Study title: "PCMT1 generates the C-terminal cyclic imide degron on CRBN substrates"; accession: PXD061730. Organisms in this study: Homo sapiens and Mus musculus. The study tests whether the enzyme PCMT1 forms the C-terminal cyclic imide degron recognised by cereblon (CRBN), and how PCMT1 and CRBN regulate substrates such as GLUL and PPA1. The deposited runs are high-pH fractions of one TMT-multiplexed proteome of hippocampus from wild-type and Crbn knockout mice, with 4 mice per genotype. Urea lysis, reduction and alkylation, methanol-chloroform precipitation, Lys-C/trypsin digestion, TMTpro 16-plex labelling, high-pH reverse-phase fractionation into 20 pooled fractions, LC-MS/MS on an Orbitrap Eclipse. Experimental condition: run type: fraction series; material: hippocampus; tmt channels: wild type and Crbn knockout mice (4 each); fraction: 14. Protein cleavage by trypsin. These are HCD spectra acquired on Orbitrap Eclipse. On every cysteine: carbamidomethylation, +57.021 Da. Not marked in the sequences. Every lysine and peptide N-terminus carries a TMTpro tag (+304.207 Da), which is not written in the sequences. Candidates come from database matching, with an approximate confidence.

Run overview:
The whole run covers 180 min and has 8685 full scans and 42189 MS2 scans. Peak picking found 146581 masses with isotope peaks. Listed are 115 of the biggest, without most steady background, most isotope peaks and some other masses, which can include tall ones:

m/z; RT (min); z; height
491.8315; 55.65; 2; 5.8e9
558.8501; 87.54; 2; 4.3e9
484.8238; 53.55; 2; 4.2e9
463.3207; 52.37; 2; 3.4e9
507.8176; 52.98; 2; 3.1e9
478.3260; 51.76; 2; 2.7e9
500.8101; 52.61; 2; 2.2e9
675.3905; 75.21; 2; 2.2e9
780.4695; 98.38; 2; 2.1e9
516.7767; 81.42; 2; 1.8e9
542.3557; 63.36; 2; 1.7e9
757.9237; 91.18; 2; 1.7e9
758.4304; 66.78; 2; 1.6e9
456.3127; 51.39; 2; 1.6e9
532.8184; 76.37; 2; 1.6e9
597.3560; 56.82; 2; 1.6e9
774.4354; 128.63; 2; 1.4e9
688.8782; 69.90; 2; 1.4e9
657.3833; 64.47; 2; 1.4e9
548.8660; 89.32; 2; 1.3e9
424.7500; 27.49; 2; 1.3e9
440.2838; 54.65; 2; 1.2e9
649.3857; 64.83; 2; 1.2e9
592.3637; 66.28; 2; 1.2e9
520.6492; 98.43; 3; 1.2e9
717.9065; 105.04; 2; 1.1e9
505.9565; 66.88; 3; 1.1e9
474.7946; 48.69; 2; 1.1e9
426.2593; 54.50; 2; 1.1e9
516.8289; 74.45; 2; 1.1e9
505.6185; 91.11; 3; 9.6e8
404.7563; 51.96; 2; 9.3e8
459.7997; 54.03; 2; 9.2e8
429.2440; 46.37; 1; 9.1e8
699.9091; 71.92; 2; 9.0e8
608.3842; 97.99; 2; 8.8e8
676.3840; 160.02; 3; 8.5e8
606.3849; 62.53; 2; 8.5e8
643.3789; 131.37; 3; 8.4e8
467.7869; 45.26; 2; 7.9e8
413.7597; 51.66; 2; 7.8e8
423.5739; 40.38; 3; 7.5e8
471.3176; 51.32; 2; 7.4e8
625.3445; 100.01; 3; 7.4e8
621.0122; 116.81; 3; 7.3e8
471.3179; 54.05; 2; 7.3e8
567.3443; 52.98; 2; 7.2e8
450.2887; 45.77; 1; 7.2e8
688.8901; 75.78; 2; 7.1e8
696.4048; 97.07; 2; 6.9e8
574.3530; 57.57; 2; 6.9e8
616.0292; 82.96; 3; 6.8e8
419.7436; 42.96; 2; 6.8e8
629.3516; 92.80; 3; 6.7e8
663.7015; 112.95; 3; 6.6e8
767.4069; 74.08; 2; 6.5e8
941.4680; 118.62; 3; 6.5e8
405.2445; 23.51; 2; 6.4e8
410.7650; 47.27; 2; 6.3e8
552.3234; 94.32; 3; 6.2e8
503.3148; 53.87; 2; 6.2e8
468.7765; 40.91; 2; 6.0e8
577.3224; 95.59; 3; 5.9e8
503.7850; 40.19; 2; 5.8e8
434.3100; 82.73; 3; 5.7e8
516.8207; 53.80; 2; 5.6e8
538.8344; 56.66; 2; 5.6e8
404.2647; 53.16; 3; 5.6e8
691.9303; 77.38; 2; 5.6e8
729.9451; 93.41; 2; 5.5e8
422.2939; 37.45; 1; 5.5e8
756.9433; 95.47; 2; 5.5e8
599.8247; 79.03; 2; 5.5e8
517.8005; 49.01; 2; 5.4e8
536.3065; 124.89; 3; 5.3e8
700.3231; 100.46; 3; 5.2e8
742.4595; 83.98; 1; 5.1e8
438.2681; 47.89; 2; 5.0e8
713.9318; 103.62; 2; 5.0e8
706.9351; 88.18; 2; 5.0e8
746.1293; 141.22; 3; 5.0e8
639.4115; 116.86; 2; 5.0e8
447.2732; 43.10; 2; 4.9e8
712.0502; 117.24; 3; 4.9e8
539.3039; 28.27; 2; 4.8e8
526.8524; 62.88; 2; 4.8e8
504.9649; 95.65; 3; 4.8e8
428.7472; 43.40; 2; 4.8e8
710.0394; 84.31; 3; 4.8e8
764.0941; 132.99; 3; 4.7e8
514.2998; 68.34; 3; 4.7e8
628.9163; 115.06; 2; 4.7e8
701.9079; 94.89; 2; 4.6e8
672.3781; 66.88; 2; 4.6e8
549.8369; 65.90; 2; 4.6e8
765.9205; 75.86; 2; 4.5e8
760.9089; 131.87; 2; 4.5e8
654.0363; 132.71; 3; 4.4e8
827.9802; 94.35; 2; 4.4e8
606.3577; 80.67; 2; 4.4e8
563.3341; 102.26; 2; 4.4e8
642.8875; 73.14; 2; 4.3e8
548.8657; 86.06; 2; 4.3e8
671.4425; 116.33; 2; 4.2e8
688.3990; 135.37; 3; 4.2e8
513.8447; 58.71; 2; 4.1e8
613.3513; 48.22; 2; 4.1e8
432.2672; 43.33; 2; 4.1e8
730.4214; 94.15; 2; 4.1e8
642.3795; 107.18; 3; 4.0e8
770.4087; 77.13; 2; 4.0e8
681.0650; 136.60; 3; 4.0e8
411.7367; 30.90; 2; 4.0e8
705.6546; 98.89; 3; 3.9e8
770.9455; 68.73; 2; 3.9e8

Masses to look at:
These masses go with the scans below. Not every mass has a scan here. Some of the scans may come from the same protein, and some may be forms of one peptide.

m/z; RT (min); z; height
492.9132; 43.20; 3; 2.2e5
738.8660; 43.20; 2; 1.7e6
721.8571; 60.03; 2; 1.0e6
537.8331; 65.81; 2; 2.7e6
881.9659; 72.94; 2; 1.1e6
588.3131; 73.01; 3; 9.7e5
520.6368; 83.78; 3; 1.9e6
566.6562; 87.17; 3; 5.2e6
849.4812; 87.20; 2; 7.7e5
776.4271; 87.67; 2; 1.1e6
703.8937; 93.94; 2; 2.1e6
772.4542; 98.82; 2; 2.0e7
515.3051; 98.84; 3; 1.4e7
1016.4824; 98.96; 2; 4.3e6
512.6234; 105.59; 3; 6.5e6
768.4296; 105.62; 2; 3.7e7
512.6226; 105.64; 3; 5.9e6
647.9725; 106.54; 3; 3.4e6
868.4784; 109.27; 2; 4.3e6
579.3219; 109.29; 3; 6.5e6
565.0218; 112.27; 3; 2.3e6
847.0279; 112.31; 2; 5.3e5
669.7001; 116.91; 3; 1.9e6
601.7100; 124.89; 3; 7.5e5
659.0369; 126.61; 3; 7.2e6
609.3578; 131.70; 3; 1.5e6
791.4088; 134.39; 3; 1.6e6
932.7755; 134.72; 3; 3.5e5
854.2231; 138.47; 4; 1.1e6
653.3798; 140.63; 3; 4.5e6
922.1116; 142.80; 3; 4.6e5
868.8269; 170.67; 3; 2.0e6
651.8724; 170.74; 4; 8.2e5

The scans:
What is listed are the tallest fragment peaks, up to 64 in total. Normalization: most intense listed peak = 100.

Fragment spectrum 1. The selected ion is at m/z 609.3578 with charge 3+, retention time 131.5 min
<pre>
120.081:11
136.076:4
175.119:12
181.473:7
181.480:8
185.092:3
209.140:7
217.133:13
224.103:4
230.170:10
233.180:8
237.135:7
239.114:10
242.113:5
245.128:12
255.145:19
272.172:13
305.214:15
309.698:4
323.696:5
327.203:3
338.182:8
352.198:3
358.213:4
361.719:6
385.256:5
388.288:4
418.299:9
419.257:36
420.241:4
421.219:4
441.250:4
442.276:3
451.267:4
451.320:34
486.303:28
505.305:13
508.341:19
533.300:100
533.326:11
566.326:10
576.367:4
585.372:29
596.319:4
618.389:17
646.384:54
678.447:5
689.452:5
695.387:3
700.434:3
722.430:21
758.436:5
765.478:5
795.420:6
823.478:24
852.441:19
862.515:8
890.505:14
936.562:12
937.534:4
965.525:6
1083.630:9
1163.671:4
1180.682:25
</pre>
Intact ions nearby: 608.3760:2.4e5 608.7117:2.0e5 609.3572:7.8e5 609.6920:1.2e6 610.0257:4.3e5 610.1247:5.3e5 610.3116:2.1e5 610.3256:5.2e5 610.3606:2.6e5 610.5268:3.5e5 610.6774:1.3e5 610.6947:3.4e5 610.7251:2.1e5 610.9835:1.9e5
Ions assigned:
- b(2), 533.300
- b(3), 646.384
- b(1), 419.257
- y(5), 585.372
- y(4), 486.303
- y(10), 1180.682
- y(7), 823.478
- y(6), 722.430
- y(2)-NH3, 255.145
- a(3), 618.389
- tag ion, 305.214
- b(5), 890.505
- a(2), 505.305
- int(PF-CO), 217.133
- y(2), 272.172
- y(8), 936.562
- y(1), 175.119
- int(PF), 245.128
- F immonium, 120.081
- int(TH), 239.114
- y(9), 1083.630
- int(THV), 338.182
- a(5), 862.515
- int(HV), 237.135
- int(HV-CO), 209.140
- y(6)++, 361.719
- y(3), 385.256
- int(LTHV), 451.267
- int(LPF), 358.213
- int(PFLTH), 596.319
- int(PFLTHV), 695.387
- int(LTH), 352.198
First choice: NNLPFLTHVTLPR
Assignment confidence: confident

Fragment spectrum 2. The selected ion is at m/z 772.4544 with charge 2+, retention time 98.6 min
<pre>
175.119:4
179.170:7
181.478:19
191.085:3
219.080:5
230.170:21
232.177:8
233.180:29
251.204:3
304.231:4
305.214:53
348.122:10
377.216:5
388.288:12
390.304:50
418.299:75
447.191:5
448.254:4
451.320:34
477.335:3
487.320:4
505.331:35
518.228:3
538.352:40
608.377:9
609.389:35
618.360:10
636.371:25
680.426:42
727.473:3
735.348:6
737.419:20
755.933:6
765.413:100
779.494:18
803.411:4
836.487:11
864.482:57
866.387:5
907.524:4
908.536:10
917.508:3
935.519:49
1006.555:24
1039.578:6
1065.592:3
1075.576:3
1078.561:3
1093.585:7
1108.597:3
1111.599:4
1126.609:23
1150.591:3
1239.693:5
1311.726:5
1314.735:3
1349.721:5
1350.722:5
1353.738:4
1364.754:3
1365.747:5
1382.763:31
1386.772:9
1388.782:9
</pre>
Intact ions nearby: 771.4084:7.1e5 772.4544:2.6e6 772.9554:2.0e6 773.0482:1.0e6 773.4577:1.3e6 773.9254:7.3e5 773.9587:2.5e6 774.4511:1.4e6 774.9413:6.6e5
Ions assigned:
- b(4), 765.413
- b(1), 418.299
- b(5), 864.482
- tag ion, 305.214
- a(1), 390.304
- b(6), 935.519
- y(4), 680.426
- y(2), 538.352
- b(2), 505.331
- y(3), 609.389
- y(1), 451.320
- b(3), 636.371
- b(7), 1006.555
- y(8), 1126.609
- a(4), 737.419
- y(5), 779.494
- a(5), 836.487
- int(SME), 348.122
- y(6), 908.536
- b(3)-H2O, 618.360
- a(3), 608.377
- b(8), 1093.585
- y(7), 1039.578
- int(SMEV), 447.191
- int(SM), 219.080
- a(6), 907.524
- b(2)-H2O, 487.320
- y(8)-H2O, 1108.597
- a(2), 477.335
- b(8)-H2O, 1075.576
- int(SM-CO), 191.085
- b(6)-H2O, 917.508
- a(8), 1065.592
First choice: ISMEVAASK
Assignment confidence: confident

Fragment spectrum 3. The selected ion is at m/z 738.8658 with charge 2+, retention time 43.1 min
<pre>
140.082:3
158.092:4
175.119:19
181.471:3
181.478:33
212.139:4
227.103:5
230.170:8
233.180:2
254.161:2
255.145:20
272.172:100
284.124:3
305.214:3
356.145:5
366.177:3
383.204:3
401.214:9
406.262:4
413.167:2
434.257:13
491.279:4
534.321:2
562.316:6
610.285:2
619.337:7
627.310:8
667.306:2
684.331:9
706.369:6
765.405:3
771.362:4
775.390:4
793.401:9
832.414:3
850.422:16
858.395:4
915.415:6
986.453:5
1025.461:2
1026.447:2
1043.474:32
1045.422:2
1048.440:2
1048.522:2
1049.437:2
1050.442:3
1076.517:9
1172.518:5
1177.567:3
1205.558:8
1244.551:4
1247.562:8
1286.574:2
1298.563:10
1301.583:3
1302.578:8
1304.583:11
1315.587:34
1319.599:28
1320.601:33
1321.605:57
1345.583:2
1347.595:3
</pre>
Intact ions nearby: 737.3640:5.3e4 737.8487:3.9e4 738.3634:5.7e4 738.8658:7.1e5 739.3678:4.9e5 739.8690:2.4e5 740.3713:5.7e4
Ions assigned:
- y(2), 272.172
- y(11), 1043.474
- y(2)-NH3, 255.145
- y(1), 175.119
- b(7), 850.422
- b(1), 434.257
- y(3), 401.214
- b(9), 1076.517
- b(6), 793.401
- y(6), 684.331
- b(10), 1205.558
- y(5), 627.310
- b(4), 619.337
- b(3), 562.316
- b(5), 706.369
- y(9), 915.415
- int(PE), 227.103
- int(PEE), 356.145
- y(10), 986.453
- b(2), 491.279
- y(8), 858.395
- a(1), 406.262
- y(1)-NH3, 158.092
- y(7), 771.362
- b(6)-H2O, 775.390
- y(3)-H2O, 383.204
- a(10), 1177.567
- tag ion, 305.214
- int(GPE), 284.124
- a(6), 765.405
- b(7)-H2O, 832.414
- a(3), 534.321
- a(9), 1048.522
- y(2)-H2O, 254.161
- int(GPEE), 413.167
- y(11)-NH3, 1026.447
- y(11)-H2O, 1025.461
- y(6)-NH3, 667.306
- y(5)-NH3, 610.285
First choice: EGAGSSGPEEPR
Assignment confidence: confident

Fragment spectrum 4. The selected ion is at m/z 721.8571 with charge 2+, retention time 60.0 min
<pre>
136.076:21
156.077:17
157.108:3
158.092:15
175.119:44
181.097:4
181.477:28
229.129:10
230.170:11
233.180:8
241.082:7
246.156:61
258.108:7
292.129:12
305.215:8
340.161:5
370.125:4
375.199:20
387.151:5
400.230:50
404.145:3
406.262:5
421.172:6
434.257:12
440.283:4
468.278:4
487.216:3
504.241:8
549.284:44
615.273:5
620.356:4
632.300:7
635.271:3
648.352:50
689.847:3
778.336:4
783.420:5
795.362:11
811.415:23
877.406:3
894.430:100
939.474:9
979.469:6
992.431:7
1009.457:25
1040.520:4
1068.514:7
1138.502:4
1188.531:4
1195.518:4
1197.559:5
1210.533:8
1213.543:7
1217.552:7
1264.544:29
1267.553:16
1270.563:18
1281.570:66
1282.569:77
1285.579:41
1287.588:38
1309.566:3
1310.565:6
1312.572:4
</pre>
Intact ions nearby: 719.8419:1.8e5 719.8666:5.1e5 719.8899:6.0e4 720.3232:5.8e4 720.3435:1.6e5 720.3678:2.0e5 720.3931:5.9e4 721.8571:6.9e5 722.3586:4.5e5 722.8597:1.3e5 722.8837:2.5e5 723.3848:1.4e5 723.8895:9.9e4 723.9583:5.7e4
Ions assigned:
- y(7), 894.430
- y(2), 246.156
- b(3), 648.352
- b(2), 549.284
- y(1), 175.119
- y(8), 1009.457
- b(4), 811.415
- Y immonium, 136.076
- y(3), 375.199
- y(1)-NH3, 158.092
- int(YQ), 292.129
- b(1), 434.257
- y(6), 795.362
- y(2)-NH3, 229.129
- b(5), 939.474
- y(4), 504.241
- tag ion, 305.215
- int(QE), 258.108
- y(8)-NH3, 992.431
- b(6), 1068.514
- y(5), 632.300
- int(YQE), 421.172
- a(4), 783.420
- int(QEE), 387.151
- b(7), 1197.559
- y(5)-NH3, 615.273
- a(1), 406.262
- a(3), 620.356
- y(6)-NH3, 778.336
- a(6), 1040.520
- y(4)-NH3, 487.216
- y(1)-H2O, 157.108
- y(7)-NH3, 877.406
First choice: EDVYQEEAR
Assignment confidence: confident

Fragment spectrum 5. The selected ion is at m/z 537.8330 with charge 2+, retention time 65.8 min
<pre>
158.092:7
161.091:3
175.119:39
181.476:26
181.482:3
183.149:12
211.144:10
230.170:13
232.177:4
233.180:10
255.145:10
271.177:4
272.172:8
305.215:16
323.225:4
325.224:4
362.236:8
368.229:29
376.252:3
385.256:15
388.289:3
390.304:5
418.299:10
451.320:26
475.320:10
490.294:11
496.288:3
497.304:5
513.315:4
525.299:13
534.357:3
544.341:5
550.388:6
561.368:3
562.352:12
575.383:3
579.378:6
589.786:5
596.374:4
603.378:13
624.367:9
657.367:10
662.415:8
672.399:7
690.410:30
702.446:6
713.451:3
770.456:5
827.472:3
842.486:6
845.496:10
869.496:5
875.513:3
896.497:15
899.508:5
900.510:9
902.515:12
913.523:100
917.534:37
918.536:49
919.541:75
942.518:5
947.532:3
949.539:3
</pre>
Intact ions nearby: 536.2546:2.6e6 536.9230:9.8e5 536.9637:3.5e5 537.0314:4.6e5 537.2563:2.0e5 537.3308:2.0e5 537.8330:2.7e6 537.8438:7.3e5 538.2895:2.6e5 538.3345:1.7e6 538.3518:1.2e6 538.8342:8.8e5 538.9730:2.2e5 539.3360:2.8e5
Ions assigned:
- y(1), 175.119
- tag ion, 305.215
- b(3), 603.378
- b(2), 490.294
- y(2)-NH3, 255.145
- y(2), 272.172
- y(1)-NH3, 158.092
- b(4), 702.446
- b(1), 376.252
- a(3), 575.383
First choice: ANLVTPR
Assignment confidence: leaning
Other possibilities: LGSQPIR - doubtful

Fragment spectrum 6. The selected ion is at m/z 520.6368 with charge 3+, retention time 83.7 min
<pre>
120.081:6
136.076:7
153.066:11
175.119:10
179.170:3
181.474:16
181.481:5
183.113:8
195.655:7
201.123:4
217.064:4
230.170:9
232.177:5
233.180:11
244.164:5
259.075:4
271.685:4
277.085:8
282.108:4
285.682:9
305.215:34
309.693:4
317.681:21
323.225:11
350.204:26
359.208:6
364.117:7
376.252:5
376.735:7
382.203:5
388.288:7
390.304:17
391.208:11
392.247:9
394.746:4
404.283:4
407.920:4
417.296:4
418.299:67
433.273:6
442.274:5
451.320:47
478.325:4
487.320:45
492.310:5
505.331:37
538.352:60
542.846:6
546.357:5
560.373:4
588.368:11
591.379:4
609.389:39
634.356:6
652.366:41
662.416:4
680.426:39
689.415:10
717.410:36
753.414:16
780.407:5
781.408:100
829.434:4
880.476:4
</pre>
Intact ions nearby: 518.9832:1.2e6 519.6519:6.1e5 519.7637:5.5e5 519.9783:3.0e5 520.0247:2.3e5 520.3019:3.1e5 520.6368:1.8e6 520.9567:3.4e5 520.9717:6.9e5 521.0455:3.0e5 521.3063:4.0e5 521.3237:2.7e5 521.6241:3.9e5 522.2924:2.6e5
Against scan 2, this peptide measures about 15.99 Da heavier. Recurring here: that scan's b(1), b(2), y(1), y(2), y(3) and y(4). Shifted by that mass: scan 2's b(3) to 652.366, b(4) to 781.408, b(5) to 880.476.
Ions assigned:
- b(4), 781.408
- b(1), 418.299
- y(2), 538.352
- y(1), 451.320
- b(2)-H2O, 487.320
- b(3), 652.366
- y(3), 609.389
- y(4), 680.426
- b(2), 505.331
- b(4)-CH4SO, 717.410
- tag ion, 305.215
- a(1), 390.304
- a(4), 753.414
- b(3)-CH4SO, 588.368
- int(M[Oxidation]E), 277.085
- int(SM[Oxidation]E), 364.117
- b(3)-H2O, 634.356
- b(5), 880.476
- y(3)-H2O, 591.379
- int(M[Oxidation]E-H2O), 259.075
- y(4)-H2O, 662.416
First choice: ISM[Oxidation]EVAASK
Assignment confidence: confident

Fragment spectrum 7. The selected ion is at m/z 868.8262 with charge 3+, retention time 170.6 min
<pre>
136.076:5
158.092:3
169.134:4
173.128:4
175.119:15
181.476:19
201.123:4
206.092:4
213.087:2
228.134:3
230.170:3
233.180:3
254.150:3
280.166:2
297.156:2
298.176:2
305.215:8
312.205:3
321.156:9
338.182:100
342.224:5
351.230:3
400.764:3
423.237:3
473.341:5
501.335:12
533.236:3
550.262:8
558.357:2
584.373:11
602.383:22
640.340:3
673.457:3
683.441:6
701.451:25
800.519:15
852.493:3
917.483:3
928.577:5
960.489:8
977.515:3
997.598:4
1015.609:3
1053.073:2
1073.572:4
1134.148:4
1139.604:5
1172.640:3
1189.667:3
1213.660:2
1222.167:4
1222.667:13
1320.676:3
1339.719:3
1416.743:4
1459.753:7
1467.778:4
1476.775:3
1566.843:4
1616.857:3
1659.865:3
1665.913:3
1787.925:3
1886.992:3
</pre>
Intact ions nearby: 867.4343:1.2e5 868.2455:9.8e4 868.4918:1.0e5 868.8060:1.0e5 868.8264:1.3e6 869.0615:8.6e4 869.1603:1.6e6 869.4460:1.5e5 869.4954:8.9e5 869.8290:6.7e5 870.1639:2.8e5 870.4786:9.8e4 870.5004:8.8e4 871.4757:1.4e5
Ions assigned:
- y(2), 338.182
- b(4), 701.451
- b(3), 602.383
- b(5), 800.519
- y(1), 175.119
- b(2), 501.335
- b(3)-H2O, 584.373
- y(2)-NH3, 321.156
- y(4), 550.262
- tag ion, 305.215
- y(8)-NH3, 960.489
- y(13)-NH3, 1459.753
- b(4)-H2O, 683.441
- a(2), 473.341
- Y immonium, 136.076
- b(6), 928.577
- int(VT-CO), 173.128
- b(7)-H2O, 997.598
- int(VT), 201.123
- y(9)-NH3, 1073.572
- b(19)++, 1134.148
- a(4), 673.457
- b(7), 1015.609
- y(10)-NH3, 1172.640
- y(4)-NH3, 533.236
- int(VQ), 228.134
- y(16)-NH3, 1787.925
- y(13), 1476.775
- y(15)-NH3, 1659.865
- y(10), 1189.667
- y(1)-NH3, 158.092
- y(17)-NH3, 1886.992
- y(8), 977.515
- int(PD), 213.087
First choice: PVTVVQSIGTEVIGTLRPDYR
Assignment confidence: confident

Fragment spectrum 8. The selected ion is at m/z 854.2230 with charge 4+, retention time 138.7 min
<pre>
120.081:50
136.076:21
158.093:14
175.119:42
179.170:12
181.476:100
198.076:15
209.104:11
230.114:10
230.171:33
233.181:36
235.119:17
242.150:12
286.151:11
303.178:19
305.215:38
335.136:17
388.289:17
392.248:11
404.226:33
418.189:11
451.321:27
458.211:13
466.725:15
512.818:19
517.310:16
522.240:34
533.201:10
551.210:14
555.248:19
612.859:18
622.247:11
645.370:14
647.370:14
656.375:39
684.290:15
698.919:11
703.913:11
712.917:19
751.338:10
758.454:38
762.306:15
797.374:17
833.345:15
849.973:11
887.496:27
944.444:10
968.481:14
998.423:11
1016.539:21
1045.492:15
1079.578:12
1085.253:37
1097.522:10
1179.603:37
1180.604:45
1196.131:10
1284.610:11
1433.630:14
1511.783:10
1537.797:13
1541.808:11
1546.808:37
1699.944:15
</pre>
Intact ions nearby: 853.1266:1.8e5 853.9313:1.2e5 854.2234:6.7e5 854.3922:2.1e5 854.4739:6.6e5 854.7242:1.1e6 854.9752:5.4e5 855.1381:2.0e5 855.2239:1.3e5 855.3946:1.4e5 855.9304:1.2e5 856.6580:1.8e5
Ions assigned:
- y(10) isotope, 1180.604
- y(1), 175.119
- b(7)++, 656.375
- tag ion, 305.215
- y(7), 758.454
- y(10), 1179.603
- y(4), 404.226
- y(8), 887.496
- Y immonium, 136.076
- y(9), 1016.539
- y(3), 303.178
- b(4)++, 512.818
- b(8)++, 712.917
- b(6)++, 612.859
- y(5), 517.310
- y(6), 645.370
- y(1)-NH3, 158.093
- b(7)-H2O++, 647.370
- b(8)-H2O++, 703.913
- b(1), 392.248
- y(12)++, 849.973
- y(3)-NH3, 286.151
- int(TAG), 230.114
First choice: SKAEAESLYQSKYEELQITAGR
Assignment confidence: confident

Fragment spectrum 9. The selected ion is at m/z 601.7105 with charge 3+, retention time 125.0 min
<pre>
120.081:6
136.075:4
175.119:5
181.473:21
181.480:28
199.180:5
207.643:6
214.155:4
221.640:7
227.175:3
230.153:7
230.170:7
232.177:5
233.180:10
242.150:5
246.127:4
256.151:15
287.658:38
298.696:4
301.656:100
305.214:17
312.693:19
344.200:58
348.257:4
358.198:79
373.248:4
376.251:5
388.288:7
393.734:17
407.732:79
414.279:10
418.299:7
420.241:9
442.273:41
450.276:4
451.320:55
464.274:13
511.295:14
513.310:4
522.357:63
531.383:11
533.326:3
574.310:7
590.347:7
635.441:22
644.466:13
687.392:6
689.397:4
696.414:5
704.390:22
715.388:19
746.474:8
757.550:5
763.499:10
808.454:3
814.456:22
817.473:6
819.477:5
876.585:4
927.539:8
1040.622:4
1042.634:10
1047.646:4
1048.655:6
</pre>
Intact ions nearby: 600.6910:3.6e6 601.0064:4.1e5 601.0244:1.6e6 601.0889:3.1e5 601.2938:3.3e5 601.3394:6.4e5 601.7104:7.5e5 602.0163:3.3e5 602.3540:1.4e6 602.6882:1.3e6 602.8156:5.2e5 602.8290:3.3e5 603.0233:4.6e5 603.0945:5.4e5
Ions assigned:
- b(2)++, 301.656
- b(3)++, 358.198
- b(4)++, 407.732
- y(2), 522.357
- y(1), 451.320
- b(1), 442.273
- y(3), 635.441
- b(4), 814.456
- b(3), 715.388
- tag ion, 305.214
- b(5)++, 464.274
- a(1), 414.279
- y(4), 763.499
- y(4)-NH3, 746.474
- b(5), 927.539
- b(1)++, 221.640
- a(2), 574.310
- a(3), 687.392
- int(LQ), 242.150
- int(LL-CO), 199.180
- int(LQ-CO), 214.155
- y(5), 876.585
- b(6), 1040.622
- int(LL), 227.175
First choice: HCIVLLQIAK
Assignment confidence: confident

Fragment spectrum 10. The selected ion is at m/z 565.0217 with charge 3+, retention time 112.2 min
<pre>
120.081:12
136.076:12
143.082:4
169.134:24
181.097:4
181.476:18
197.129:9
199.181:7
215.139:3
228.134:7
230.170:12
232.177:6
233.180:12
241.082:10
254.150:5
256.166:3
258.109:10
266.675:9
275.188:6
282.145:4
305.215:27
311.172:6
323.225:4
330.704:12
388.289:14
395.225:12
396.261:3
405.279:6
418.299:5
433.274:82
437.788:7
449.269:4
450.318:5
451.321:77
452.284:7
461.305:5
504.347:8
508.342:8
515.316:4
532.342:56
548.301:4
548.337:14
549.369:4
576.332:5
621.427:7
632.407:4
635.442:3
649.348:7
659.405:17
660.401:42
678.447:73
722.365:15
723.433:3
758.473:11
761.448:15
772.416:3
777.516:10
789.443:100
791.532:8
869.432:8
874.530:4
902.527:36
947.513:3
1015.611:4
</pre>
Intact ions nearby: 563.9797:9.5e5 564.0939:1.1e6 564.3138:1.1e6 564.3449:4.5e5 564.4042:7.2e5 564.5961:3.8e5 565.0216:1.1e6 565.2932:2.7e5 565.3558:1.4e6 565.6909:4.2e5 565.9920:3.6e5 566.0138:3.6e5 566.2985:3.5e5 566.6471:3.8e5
Ions assigned:
- b(4), 789.443
- b(1), 433.274
- y(1), 451.321
- y(3), 678.447
- b(2), 532.342
- b(3), 660.401
- b(5), 902.527
- tag ion, 305.215
- a(4), 761.448
- y(2)-NH3, 548.337
- int(QE), 258.109
- a(2), 504.347
- y(4), 791.532
- int(VQ), 228.134
- a(1), 405.279
- b(2)-NH3, 515.316
- a(5), 874.530
- a(3), 632.407
- b(6), 1015.611
- b(4)-NH3, 772.416
First choice: QVQELIINK
Assignment confidence: confident

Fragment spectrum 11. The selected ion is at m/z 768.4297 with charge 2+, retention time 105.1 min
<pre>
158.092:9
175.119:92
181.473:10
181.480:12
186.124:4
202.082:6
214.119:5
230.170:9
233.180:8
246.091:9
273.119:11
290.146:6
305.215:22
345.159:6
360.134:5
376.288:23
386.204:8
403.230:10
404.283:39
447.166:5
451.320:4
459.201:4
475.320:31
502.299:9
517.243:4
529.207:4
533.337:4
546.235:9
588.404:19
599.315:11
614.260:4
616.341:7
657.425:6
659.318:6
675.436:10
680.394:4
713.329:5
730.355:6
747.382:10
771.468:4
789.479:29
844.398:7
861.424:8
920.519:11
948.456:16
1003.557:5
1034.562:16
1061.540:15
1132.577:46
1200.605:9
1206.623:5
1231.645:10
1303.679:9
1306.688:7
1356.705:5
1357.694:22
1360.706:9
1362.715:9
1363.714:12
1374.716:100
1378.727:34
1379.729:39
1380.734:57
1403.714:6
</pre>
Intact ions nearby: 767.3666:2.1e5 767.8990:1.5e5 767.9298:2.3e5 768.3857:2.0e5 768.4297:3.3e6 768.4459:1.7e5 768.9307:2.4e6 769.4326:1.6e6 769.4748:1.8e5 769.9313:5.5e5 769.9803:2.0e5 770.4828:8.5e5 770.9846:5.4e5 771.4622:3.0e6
Ions assigned:
- y(1), 175.119
- y(10), 1132.577
- b(1), 404.283
- b(2), 475.320
- b(5), 789.479
- a(1), 376.288
- tag ion, 305.215
- b(3), 588.404
- y(8), 948.456
- b(7), 1034.562
- y(9), 1061.540
- y(5)-NH3, 599.315
- y(2)-NH3, 273.119
- b(6), 920.519
- b(4), 675.436
- y(3), 403.230
- y(6), 747.382
- int(NM), 246.091
- y(1)-NH3, 158.092
- y(4), 502.299
- y(3)-NH3, 386.204
- y(7), 861.424
- y(7)-NH3, 844.398
- y(5), 616.341
- int(SN), 202.082
- y(2), 290.146
- y(6)-NH3, 730.355
- b(4)-H2O, 657.425
- int(MNV), 345.159
- int(NMN), 360.134
- int(SNMN), 447.166
- int(NV), 214.119
- b(5)-H2O, 771.468
- int(NMNV), 459.201
- int(NV-CO), 186.124
First choice: VALSNMNVIDR
Assignment confidence: confident

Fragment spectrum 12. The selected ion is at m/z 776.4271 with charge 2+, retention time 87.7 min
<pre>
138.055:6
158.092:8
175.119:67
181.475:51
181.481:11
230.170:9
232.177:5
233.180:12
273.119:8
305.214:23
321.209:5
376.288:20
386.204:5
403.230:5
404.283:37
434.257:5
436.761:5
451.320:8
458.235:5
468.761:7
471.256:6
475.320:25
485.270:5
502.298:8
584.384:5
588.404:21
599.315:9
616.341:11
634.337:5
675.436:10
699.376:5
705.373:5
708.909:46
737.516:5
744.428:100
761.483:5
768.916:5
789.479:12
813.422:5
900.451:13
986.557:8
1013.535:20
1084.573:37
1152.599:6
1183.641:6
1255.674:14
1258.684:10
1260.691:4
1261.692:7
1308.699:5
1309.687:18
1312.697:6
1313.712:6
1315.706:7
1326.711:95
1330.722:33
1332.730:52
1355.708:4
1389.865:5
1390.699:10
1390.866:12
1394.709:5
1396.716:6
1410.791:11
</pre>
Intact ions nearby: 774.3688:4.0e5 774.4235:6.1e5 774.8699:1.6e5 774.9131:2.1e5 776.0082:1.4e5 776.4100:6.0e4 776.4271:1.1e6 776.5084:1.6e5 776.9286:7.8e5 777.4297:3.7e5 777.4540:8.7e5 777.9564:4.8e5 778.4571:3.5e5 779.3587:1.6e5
Against scan 11, the neutral mass is about 15.99 Da heavier. Shared peaks include scan 11's b(2), b(3), b(4), b(5), y(1), y(3), y(4) and y(5).
Ions assigned:
- p-CH4SO++, 744.428
- y(1), 175.119
- y(10)-CH4SO, 1084.573
- b(1), 404.283
- b(2), 475.320
- tag ion, 305.214
- b(3), 588.404
- a(1), 376.288
- y(9)-CH4SO, 1013.535
- y(8)-CH4SO, 900.451
- b(5), 789.479
- y(5), 616.341
- b(4), 675.436
- y(5)-NH3, 599.315
- y(4), 502.298
- b(7)-CH4SO, 986.557
- y(1)-NH3, 158.092
- y(2)-NH3, 273.119
- y(7)-CH4SO, 813.422
- y(3)-NH3, 386.204
- a(5), 761.483
- y(3), 403.230
- y(6)-CH4SO, 699.376
- y(4)-NH3, 485.270
First choice: VALSNM[Oxidation]NVIDR
Assignment confidence: confident

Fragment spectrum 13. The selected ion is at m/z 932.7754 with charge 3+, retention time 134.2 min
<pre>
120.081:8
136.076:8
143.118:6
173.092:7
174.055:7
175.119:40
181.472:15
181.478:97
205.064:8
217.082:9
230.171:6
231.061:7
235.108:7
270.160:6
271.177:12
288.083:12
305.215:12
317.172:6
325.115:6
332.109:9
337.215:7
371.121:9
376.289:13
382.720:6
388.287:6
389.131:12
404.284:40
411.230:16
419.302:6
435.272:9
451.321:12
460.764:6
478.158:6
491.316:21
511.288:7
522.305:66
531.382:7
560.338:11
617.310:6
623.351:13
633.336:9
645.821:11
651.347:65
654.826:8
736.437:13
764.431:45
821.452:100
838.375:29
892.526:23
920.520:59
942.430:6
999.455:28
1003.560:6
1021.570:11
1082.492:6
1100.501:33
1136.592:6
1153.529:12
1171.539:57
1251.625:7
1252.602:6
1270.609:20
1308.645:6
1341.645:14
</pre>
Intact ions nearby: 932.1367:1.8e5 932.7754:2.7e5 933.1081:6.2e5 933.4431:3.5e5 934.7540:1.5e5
Ions assigned:
- b(5), 821.452
- y(4), 522.305
- b(3), 651.347
- b(6), 920.520
- y(10), 1171.539
- b(4), 764.431
- b(1), 404.284
- y(1), 175.119
- y(9), 1100.501
- y(6)-NH3, 838.375
- y(8), 999.455
- a(6), 892.526
- b(2), 491.316
- y(11), 1270.609
- y(12), 1341.645
- a(4), 736.437
- a(1), 376.289
- a(3), 623.351
- tag ion, 305.215
- int(DDG), 288.083
- int(TDDG), 389.131
- y(2)-NH3, 271.177
- b(7), 1021.570
- int(TD), 217.082
- int(TDD), 332.109
- b(3)-H2O, 633.336
- y(3), 435.272
- F immonium, 120.081
- int(GM[Oxidation]), 205.064
- int(SF), 235.108
- int(DD), 231.061
- b(9), 1251.625
- int(AT), 173.092
- int(GSW[Dioxidation]D), 478.158
- b(8), 1136.592
- y(9)-H2O, 1082.492
- b(7)-H2O, 1003.560
- y(7), 942.430
- b(10), 1308.645
- y(11)-H2O, 1252.602
First choice: VSCLGVTDDGM[Oxidation]AVATGSW[Dioxidation]DSFLR
Assignment confidence: fairly confident

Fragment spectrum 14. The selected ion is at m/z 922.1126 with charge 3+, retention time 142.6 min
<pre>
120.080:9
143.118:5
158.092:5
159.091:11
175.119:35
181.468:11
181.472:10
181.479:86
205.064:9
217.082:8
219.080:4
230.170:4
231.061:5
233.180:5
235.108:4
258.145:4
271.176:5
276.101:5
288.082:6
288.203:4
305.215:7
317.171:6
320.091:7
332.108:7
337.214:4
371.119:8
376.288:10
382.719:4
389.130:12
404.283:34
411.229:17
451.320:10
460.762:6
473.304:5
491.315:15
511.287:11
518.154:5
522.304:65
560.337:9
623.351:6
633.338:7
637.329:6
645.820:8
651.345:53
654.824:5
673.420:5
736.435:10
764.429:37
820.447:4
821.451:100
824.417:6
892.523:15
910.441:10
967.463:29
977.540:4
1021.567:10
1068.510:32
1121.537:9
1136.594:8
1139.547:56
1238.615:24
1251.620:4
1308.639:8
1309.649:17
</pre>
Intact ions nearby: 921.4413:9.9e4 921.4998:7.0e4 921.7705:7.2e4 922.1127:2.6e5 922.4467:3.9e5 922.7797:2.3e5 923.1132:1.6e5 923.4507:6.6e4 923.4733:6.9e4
Against scan 13, the neutral mass is about 31.99 Da lighter. Shared peaks include that scan's b(4), b(5), b(7), b(8), b(9), b(10), y(1) and y(4). Shifted by that mass: scan 13's y(7) to 910.441, y(8) to 967.463, y(9) to 1068.510, y(10) to 1139.547, y(11) to 1238.615.
Ions assigned:
- b(5), 821.451
- y(4), 522.304
- y(10), 1139.547
- b(3), 651.345
- b(4), 764.429
- y(1), 175.119
- b(1), 404.283
- y(9), 1068.510
- y(8), 967.463
- y(11), 1238.615
- y(12), 1309.649
- b(2), 491.315
- int(TDDG), 389.130
- W immonium, 159.091
- b(7), 1021.567
- a(1), 376.288
- y(7), 910.441
- a(4), 736.435
- int(GM[Oxidation]), 205.064
- y(10)-H2O, 1121.537
- F immonium, 120.080
- int(TD), 217.082
- b(8), 1136.594
- b(10), 1308.639
- tag ion, 305.215
- b(3)-H2O, 633.338
- int(DGM[Oxidation]), 320.091
- int(TDD), 332.108
- a(3), 623.351
- int(DDG), 288.082
- y(5), 637.329
- y(2)-NH3, 271.176
- int(GM[Oxidation]A), 276.101
- y(1)-NH3, 158.092
- int(DD), 231.061
- b(2)-H2O, 473.304
- y(2), 288.203
- int(SF), 235.108
- int(M[Oxidation]A), 219.080
- int(GVT), 258.145
- b(9), 1251.620
First choice: VSCLGVTDDGM[Oxidation]AVATGSWDSFLR
Assignment confidence: confident

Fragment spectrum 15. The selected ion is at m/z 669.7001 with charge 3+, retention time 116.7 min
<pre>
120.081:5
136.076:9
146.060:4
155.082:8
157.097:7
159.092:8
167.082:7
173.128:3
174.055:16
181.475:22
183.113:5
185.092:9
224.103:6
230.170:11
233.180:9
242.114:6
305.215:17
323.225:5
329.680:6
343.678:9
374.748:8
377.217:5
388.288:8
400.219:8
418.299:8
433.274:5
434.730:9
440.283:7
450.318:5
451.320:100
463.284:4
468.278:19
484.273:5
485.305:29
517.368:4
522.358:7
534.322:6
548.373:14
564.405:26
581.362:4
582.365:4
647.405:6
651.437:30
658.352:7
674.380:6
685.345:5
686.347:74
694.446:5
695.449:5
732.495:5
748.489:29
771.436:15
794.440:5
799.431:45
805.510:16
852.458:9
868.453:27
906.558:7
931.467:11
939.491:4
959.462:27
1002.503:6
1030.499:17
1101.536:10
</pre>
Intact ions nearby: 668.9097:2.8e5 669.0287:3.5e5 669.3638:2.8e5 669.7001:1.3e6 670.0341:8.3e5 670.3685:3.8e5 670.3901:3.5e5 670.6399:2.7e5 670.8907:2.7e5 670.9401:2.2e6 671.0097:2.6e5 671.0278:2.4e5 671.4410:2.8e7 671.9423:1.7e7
Ions assigned:
- y(1), 451.320
- b(2), 686.347
- b(3), 799.431
- y(3), 651.437
- y(4), 748.489
- b(4), 959.462
- y(2), 564.405
- b(1), 468.278
- b(5), 1030.499
- tag ion, 305.215
- y(5), 805.510
- a(3), 771.436
- a(4), 931.467
- b(6), 1101.536
- int(PS), 185.092
- Y immonium, 136.076
- y(4)++, 374.748
- int(GP), 155.082
- W immonium, 159.092
- y(6), 906.558
- a(2), 658.352
- int(PS-H2O), 167.082
- a(1), 440.283
- int(PS-CO), 157.097
- int(GPS), 242.114
- int(GPS-H2O), 224.103
- a(5), 1002.503
First choice: YW[Dioxidation]LCAATGPSIK
Assignment confidence: fairly confident

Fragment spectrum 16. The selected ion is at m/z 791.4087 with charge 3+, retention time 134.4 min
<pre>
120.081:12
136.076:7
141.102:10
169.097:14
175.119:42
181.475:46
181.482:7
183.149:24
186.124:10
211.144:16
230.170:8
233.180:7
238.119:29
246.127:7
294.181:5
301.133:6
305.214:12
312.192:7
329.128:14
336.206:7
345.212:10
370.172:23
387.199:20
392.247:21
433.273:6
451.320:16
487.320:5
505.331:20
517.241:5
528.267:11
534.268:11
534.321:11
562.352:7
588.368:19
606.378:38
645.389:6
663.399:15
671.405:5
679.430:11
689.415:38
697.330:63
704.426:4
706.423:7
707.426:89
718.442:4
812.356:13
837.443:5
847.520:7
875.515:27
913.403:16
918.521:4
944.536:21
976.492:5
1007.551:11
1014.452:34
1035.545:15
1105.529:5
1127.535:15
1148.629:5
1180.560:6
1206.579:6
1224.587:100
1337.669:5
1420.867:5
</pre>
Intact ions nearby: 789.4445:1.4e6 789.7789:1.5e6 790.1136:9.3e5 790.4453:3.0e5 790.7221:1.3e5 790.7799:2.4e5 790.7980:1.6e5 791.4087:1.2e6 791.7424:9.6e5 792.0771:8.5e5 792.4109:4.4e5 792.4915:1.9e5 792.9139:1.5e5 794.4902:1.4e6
Ions assigned:
- y(10), 1224.587
- b(4), 707.426
- y(5), 697.330
- y(1), 175.119
- b(4)-H2O, 689.415
- b(3), 606.378
- y(8), 1014.452
- b(6), 875.515
- int(LP-CO), 183.149
- y(3)-NH3, 370.172
- b(1), 392.247
- y(3), 387.199
- b(2), 505.331
- b(3)-H2O, 588.368
- int(LP), 211.144
- y(7), 913.403
- y(9), 1127.535
- b(7), 1035.545
- int(PA), 169.097
- int(PAC), 329.128
- y(6), 812.356
- tag ion, 305.214
- F immonium, 120.081
- a(7), 1007.551
- int(PLTTD), 528.267
- y(4), 534.268
- a(4), 679.430
- int(PA-CO), 141.102
- a(6), 847.520
- int(PLT), 312.192
- Y immonium, 136.076
- y(10)-H2O, 1206.579
- int(PLT-H2O), 294.181
- b(8), 1148.629
- y(4)-NH3, 517.241
- y(11), 1337.669
- b(2)-H2O, 487.320
First choice: SLTTPACLPLTTDYFPDR
Assignment confidence: confident

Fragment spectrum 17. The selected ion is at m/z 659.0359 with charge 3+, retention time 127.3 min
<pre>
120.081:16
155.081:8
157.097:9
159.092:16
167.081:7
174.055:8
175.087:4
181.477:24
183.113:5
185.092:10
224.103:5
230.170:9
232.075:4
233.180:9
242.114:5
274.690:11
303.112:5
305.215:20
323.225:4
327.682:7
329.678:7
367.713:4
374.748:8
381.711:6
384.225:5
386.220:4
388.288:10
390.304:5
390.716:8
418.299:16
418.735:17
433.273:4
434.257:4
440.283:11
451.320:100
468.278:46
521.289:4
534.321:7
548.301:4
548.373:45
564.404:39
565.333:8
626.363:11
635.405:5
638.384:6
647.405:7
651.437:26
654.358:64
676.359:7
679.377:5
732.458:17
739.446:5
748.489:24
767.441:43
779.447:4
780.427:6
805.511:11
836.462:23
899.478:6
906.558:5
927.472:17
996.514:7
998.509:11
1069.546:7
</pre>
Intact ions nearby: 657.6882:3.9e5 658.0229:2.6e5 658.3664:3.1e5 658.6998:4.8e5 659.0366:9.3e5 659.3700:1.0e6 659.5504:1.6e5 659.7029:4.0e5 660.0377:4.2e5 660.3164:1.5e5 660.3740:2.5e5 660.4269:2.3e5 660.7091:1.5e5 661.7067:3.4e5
Against scan 15, this peptide measures about 31.99 Da lighter. Recurring here: scan 15's b(1), y(1), y(2), y(3), y(4), y(4)++, y(5) and y(6). Shifted by that mass: that scan's b(2) to 654.358, b(3) to 767.441, b(4) to 927.472, b(5) to 998.509, b(6) to 1069.546.
Ions assigned:
- y(1), 451.320
- b(2), 654.358
- b(1), 468.278
- b(3), 767.441
- y(2), 564.404
- y(3), 651.437
- y(4), 748.489
- tag ion, 305.215
- b(4), 927.472
- W immonium, 159.092
- b(5), 998.509
- a(1), 440.283
- a(2), 626.363
- y(5), 805.511
- int(PS), 185.092
- int(PS-CO), 157.097
- y(4)++, 374.748
- int(GP), 155.081
- int(PS-H2O), 167.081
- b(6), 1069.546
- a(4), 899.478
- a(3), 739.446
- y(6), 906.558
- int(GPS), 242.114
- int(CAA), 303.112
- int(GPS-H2O), 224.103
- int(CA), 232.075
First choice: YWLCAATGPSIK
Assignment confidence: confident

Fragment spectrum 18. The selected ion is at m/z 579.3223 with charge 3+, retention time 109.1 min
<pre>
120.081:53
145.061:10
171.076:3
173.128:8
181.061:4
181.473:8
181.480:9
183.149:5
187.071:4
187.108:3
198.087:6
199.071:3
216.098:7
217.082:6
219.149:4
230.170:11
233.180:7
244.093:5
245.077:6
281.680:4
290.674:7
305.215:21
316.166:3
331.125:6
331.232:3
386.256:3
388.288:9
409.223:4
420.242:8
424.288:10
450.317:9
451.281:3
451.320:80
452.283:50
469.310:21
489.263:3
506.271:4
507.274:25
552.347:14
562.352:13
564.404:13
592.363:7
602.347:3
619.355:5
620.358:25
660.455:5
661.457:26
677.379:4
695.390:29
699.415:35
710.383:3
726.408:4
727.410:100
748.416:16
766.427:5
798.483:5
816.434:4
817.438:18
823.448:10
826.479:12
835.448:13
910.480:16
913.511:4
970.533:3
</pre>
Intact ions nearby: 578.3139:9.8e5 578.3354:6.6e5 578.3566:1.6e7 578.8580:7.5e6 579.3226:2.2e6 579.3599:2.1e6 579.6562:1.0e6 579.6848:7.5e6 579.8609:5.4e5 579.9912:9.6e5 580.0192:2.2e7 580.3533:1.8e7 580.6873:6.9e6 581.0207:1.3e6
Ions assigned:
- b(3), 727.410
- y(1), 451.320
- F immonium, 120.081
- b(1), 452.283
- a(3), 699.415
- y(3), 695.390
- tag ion, 305.215
- y(6), 910.480
- y(4)-H2O, 748.416
- a(2), 552.347
- y(2)-H2O, 562.352
- b(4), 826.479
- a(1), 424.288
- y(5), 823.448
- int(SG), 145.061
- int(SGA), 216.098
- int(DE-CO), 217.082
- int(DE), 245.077
- int(SGAD), 331.125
- int(SGA-H2O), 198.087
- a(4), 798.483
- int(GAD), 244.093
- y(4), 766.427
- int(AD), 187.071
- y(2)-H2O++, 281.680
- b(5), 913.511
- y(3)-H2O, 677.379
- b(3)-NH3, 710.383
- int(VS), 187.108
- b(6), 970.533
First choice: FQFVSGADEK
Assignment confidence: confident

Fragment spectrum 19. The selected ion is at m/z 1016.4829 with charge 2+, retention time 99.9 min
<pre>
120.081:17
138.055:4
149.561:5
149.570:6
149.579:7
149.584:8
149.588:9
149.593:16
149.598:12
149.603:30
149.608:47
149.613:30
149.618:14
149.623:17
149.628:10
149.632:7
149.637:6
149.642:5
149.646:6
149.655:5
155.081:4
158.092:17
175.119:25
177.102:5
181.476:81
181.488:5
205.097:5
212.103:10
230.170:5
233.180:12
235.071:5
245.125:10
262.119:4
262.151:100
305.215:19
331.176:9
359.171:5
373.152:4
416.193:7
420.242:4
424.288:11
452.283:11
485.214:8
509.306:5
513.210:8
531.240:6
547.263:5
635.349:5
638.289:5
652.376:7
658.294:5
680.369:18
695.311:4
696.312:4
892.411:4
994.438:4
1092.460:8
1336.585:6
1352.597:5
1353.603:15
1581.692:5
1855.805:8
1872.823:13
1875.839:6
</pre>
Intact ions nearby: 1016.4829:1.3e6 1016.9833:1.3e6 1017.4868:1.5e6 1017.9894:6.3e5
Ions assigned: no ion series assigned
First choice: no confident match

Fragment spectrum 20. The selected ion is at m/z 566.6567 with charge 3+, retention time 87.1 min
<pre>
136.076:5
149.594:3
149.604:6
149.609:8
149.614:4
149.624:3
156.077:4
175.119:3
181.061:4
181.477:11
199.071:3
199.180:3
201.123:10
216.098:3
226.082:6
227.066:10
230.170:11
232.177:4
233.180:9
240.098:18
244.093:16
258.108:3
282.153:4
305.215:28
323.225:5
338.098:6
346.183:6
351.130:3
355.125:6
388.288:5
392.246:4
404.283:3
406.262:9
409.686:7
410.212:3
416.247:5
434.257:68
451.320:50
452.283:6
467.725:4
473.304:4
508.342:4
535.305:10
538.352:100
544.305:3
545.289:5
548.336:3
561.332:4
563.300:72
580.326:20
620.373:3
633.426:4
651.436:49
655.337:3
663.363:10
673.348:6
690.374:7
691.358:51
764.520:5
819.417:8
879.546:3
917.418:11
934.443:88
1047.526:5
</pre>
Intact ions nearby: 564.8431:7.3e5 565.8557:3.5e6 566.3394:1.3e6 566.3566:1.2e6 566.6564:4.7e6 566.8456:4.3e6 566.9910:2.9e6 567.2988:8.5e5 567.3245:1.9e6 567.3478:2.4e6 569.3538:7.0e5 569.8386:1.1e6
Ions assigned:
- y(2), 538.352
- b(5), 934.443
- b(2), 563.300
- b(1), 434.257
- b(3), 691.358
- y(1), 451.320
- y(3), 651.436
- tag ion, 305.215
- int(EQ-H2O), 240.098
- int(QD), 244.093
- b(5)-NH3, 917.418
- a(2), 535.305
- a(3), 663.363
- int(LS), 201.123
- a(1), 406.262
- b(4), 819.417
- b(3)-H2O, 673.348
- y(4), 764.520
- b(6), 1047.526
- b(2)-H2O, 545.289
- y(3)-H2O, 633.426
- y(5), 879.546
- int(QD-CO), 216.098
- int(EQ), 258.108
First choice: EEQQDILSK
Assignment confidence: confident

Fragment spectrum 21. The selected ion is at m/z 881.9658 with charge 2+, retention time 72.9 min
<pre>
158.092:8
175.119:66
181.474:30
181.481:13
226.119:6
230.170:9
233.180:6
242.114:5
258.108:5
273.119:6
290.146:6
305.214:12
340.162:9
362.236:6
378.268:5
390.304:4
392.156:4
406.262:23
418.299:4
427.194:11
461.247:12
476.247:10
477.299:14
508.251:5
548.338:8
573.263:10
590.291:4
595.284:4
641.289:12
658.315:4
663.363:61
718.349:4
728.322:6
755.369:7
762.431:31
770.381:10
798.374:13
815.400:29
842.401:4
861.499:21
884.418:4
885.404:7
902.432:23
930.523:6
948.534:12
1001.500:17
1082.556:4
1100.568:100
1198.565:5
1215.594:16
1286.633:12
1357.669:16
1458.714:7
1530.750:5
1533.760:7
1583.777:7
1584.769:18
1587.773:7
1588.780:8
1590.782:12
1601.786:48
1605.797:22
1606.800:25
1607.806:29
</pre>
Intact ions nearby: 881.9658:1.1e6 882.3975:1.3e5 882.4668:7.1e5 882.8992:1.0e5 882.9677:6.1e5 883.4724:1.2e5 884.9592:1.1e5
Ions assigned:
- y(11), 1100.568
- y(1), 175.119
- b(4), 663.363
- b(5), 762.431
- y(8), 815.400
- b(1), 406.262
- y(9), 902.432
- b(6), 861.499
- y(10), 1001.500
- y(14), 1357.669
- y(12), 1215.594
- b(2), 477.299
- y(8)-NH3, 798.374
- b(7), 948.534
- y(13), 1286.633
- tag ion, 305.214
- int(PGANS), 427.194
- y(5)-NH3, 573.263
- y(4), 476.247
- int(PGAN), 340.162
- y(1)-NH3, 158.092
- b(3), 548.338
- y(9)-NH3, 885.404
- y(2)-NH3, 273.119
- int(PGA), 226.119
- b(7)-H2O, 930.523
- y(2), 290.146
- a(1), 378.268
- y(12)-NH3, 1198.565
- int(SPG), 242.114
- int(AAD), 258.108
- y(11)-H2O, 1082.556
- y(9)-H2O, 884.418
- y(7), 718.349
- y(5), 590.291
First choice: TAADVVSPGANSVDR
Assignment confidence: confident

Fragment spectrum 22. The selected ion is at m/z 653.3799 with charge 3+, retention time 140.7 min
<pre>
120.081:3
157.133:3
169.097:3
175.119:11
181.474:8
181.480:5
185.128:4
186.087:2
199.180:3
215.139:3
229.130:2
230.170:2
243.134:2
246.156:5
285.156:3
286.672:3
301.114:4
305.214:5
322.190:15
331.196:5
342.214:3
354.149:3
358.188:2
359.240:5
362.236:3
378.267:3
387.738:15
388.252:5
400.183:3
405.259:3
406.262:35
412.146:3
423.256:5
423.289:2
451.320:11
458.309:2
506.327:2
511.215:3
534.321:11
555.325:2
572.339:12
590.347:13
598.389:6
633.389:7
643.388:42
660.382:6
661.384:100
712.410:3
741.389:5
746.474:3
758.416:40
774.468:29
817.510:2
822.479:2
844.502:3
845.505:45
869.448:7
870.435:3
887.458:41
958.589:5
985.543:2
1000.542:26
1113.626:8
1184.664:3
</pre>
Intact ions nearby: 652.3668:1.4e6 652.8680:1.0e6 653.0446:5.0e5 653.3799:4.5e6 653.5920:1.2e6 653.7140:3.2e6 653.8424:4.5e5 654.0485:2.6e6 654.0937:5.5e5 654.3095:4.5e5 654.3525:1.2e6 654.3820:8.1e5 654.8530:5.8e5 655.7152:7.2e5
Ions assigned: no ion series assigned
First choice: unassigned

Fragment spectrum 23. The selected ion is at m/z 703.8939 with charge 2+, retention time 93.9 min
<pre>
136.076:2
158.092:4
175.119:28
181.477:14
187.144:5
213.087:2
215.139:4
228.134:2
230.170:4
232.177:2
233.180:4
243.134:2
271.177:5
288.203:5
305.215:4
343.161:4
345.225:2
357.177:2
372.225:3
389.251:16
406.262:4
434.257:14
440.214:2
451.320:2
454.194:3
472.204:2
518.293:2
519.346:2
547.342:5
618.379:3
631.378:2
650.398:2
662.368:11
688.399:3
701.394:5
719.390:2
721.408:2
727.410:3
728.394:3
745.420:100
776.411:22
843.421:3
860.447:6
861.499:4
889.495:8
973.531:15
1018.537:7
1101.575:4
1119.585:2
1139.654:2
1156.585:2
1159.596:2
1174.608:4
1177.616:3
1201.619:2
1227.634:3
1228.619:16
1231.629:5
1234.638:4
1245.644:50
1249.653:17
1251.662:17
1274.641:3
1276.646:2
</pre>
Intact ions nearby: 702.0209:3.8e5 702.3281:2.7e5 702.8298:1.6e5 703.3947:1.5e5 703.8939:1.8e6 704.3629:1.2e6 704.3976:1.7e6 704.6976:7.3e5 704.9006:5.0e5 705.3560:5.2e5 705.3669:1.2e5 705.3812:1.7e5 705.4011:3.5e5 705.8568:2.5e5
Ions assigned:
- y(7), 745.420
- y(1), 175.119
- b(5), 776.411
- y(3), 389.251
- y(9), 973.531
- b(1), 434.257
- b(3), 662.368
- b(6), 889.495
- b(7), 1018.537
- y(8), 860.447
- y(2)-NH3, 271.177
- y(2), 288.203
- int(TL-CO), 187.144
- b(2), 547.342
- y(1)-NH3, 158.092
- int(IDGG), 343.161
- b(8)-H2O, 1101.575
- int(TL), 215.139
- tag ion, 305.215
- a(1), 406.262
- a(6), 861.499
- y(8)-NH3, 843.421
- y(3)-NH3, 372.225
- y(7)-NH3, 728.394
- y(6), 688.399
- y(7)-H2O, 727.410
- int(LE), 243.134
- y(4), 518.293
- b(8), 1119.585
- b(4), 719.390
- int(GGLE), 357.177
- int(GGL), 228.134
- a(2), 519.346
- y(5), 631.378
First choice: EIDGGLETLR
Assignment confidence: confident

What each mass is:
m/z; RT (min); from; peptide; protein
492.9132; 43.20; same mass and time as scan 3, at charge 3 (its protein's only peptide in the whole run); EGAGSSGPEEPR; Bin2 (rests on one peptide)
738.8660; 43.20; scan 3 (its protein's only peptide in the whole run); EGAGSSGPEEPR; Bin2 (rests on one peptide)
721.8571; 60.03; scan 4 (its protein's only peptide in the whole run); EDVYQEEAR; Zc3h13 (rests on one peptide)
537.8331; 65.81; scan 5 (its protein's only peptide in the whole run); ANLVTPR (uncertain); POLR3A, if the peptide is right (rests on one peptide)
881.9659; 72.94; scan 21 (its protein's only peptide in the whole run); TAADVVSPGANSVDR; Otud4 (rests on one peptide)
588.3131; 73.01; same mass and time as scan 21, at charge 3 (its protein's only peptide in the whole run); TAADVVSPGANSVDR; Otud4 (rests on one peptide)
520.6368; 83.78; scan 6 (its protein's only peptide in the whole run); ISM[Oxidation]EVAASK; Agpat3 (rests on one peptide)
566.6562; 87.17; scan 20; EEQQDILSK; Gak
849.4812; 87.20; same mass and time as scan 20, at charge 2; EEQQDILSK; Gak
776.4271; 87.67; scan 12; VALSNM[Oxidation]NVIDR; Npepps (or a close relative)
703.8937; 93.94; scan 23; EIDGGLETLR; Etfb
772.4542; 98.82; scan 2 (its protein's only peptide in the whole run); ISMEVAASK; Agpat3 (rests on one peptide)
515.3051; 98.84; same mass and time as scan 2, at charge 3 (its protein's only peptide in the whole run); ISMEVAASK; Agpat3 (rests on one peptide)
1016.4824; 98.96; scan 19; not assigned; -
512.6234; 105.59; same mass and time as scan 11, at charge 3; VALSNMNVIDR; Npepps (or a close relative)
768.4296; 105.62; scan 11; VALSNMNVIDR; Npepps (or a close relative)
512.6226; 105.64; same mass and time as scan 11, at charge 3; VALSNMNVIDR; Npepps (or a close relative)
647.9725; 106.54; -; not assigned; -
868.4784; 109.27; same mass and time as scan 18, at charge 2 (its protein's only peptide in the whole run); FQFVSGADEK; Elp2 (rests on one peptide)
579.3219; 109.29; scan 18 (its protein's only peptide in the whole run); FQFVSGADEK; Elp2 (rests on one peptide)
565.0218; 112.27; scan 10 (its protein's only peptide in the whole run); QVQELIINK; Sympk (rests on one peptide)
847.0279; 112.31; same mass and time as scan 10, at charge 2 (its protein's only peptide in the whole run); QVQELIINK; Sympk (rests on one peptide)
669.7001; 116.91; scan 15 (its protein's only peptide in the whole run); YW[Dioxidation]LCAATGPSIK; Rack1 (rests on one peptide)
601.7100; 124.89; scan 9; HCIVLLQIAK; Osbpl9
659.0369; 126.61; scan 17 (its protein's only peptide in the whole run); YWLCAATGPSIK; Rack1 (rests on one peptide)
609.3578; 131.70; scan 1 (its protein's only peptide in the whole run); NNLPFLTHVTLPR; Lpgat1 (rests on one peptide)
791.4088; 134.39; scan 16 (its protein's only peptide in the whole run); SLTTPACLPLTTDYFPDR; Depdc5 (rests on one peptide)
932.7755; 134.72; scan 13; VSCLGVTDDGM[Oxidation]AVATGSW[Dioxidation]DSFLR; Gnb4
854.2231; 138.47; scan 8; SKAEAESLYQSKYEELQITAGR; KRT1 of Homo sapiens (or a close relative), a contaminant
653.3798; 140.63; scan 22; not assigned; -
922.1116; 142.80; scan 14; VSCLGVTDDGM[Oxidation]AVATGSWDSFLR; Gnb4
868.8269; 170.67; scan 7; PVTVVQSIGTEVIGTLRPDYR; Hepacam
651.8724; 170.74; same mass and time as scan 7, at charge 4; PVTVVQSIGTEVIGTLRPDYR; Hepacam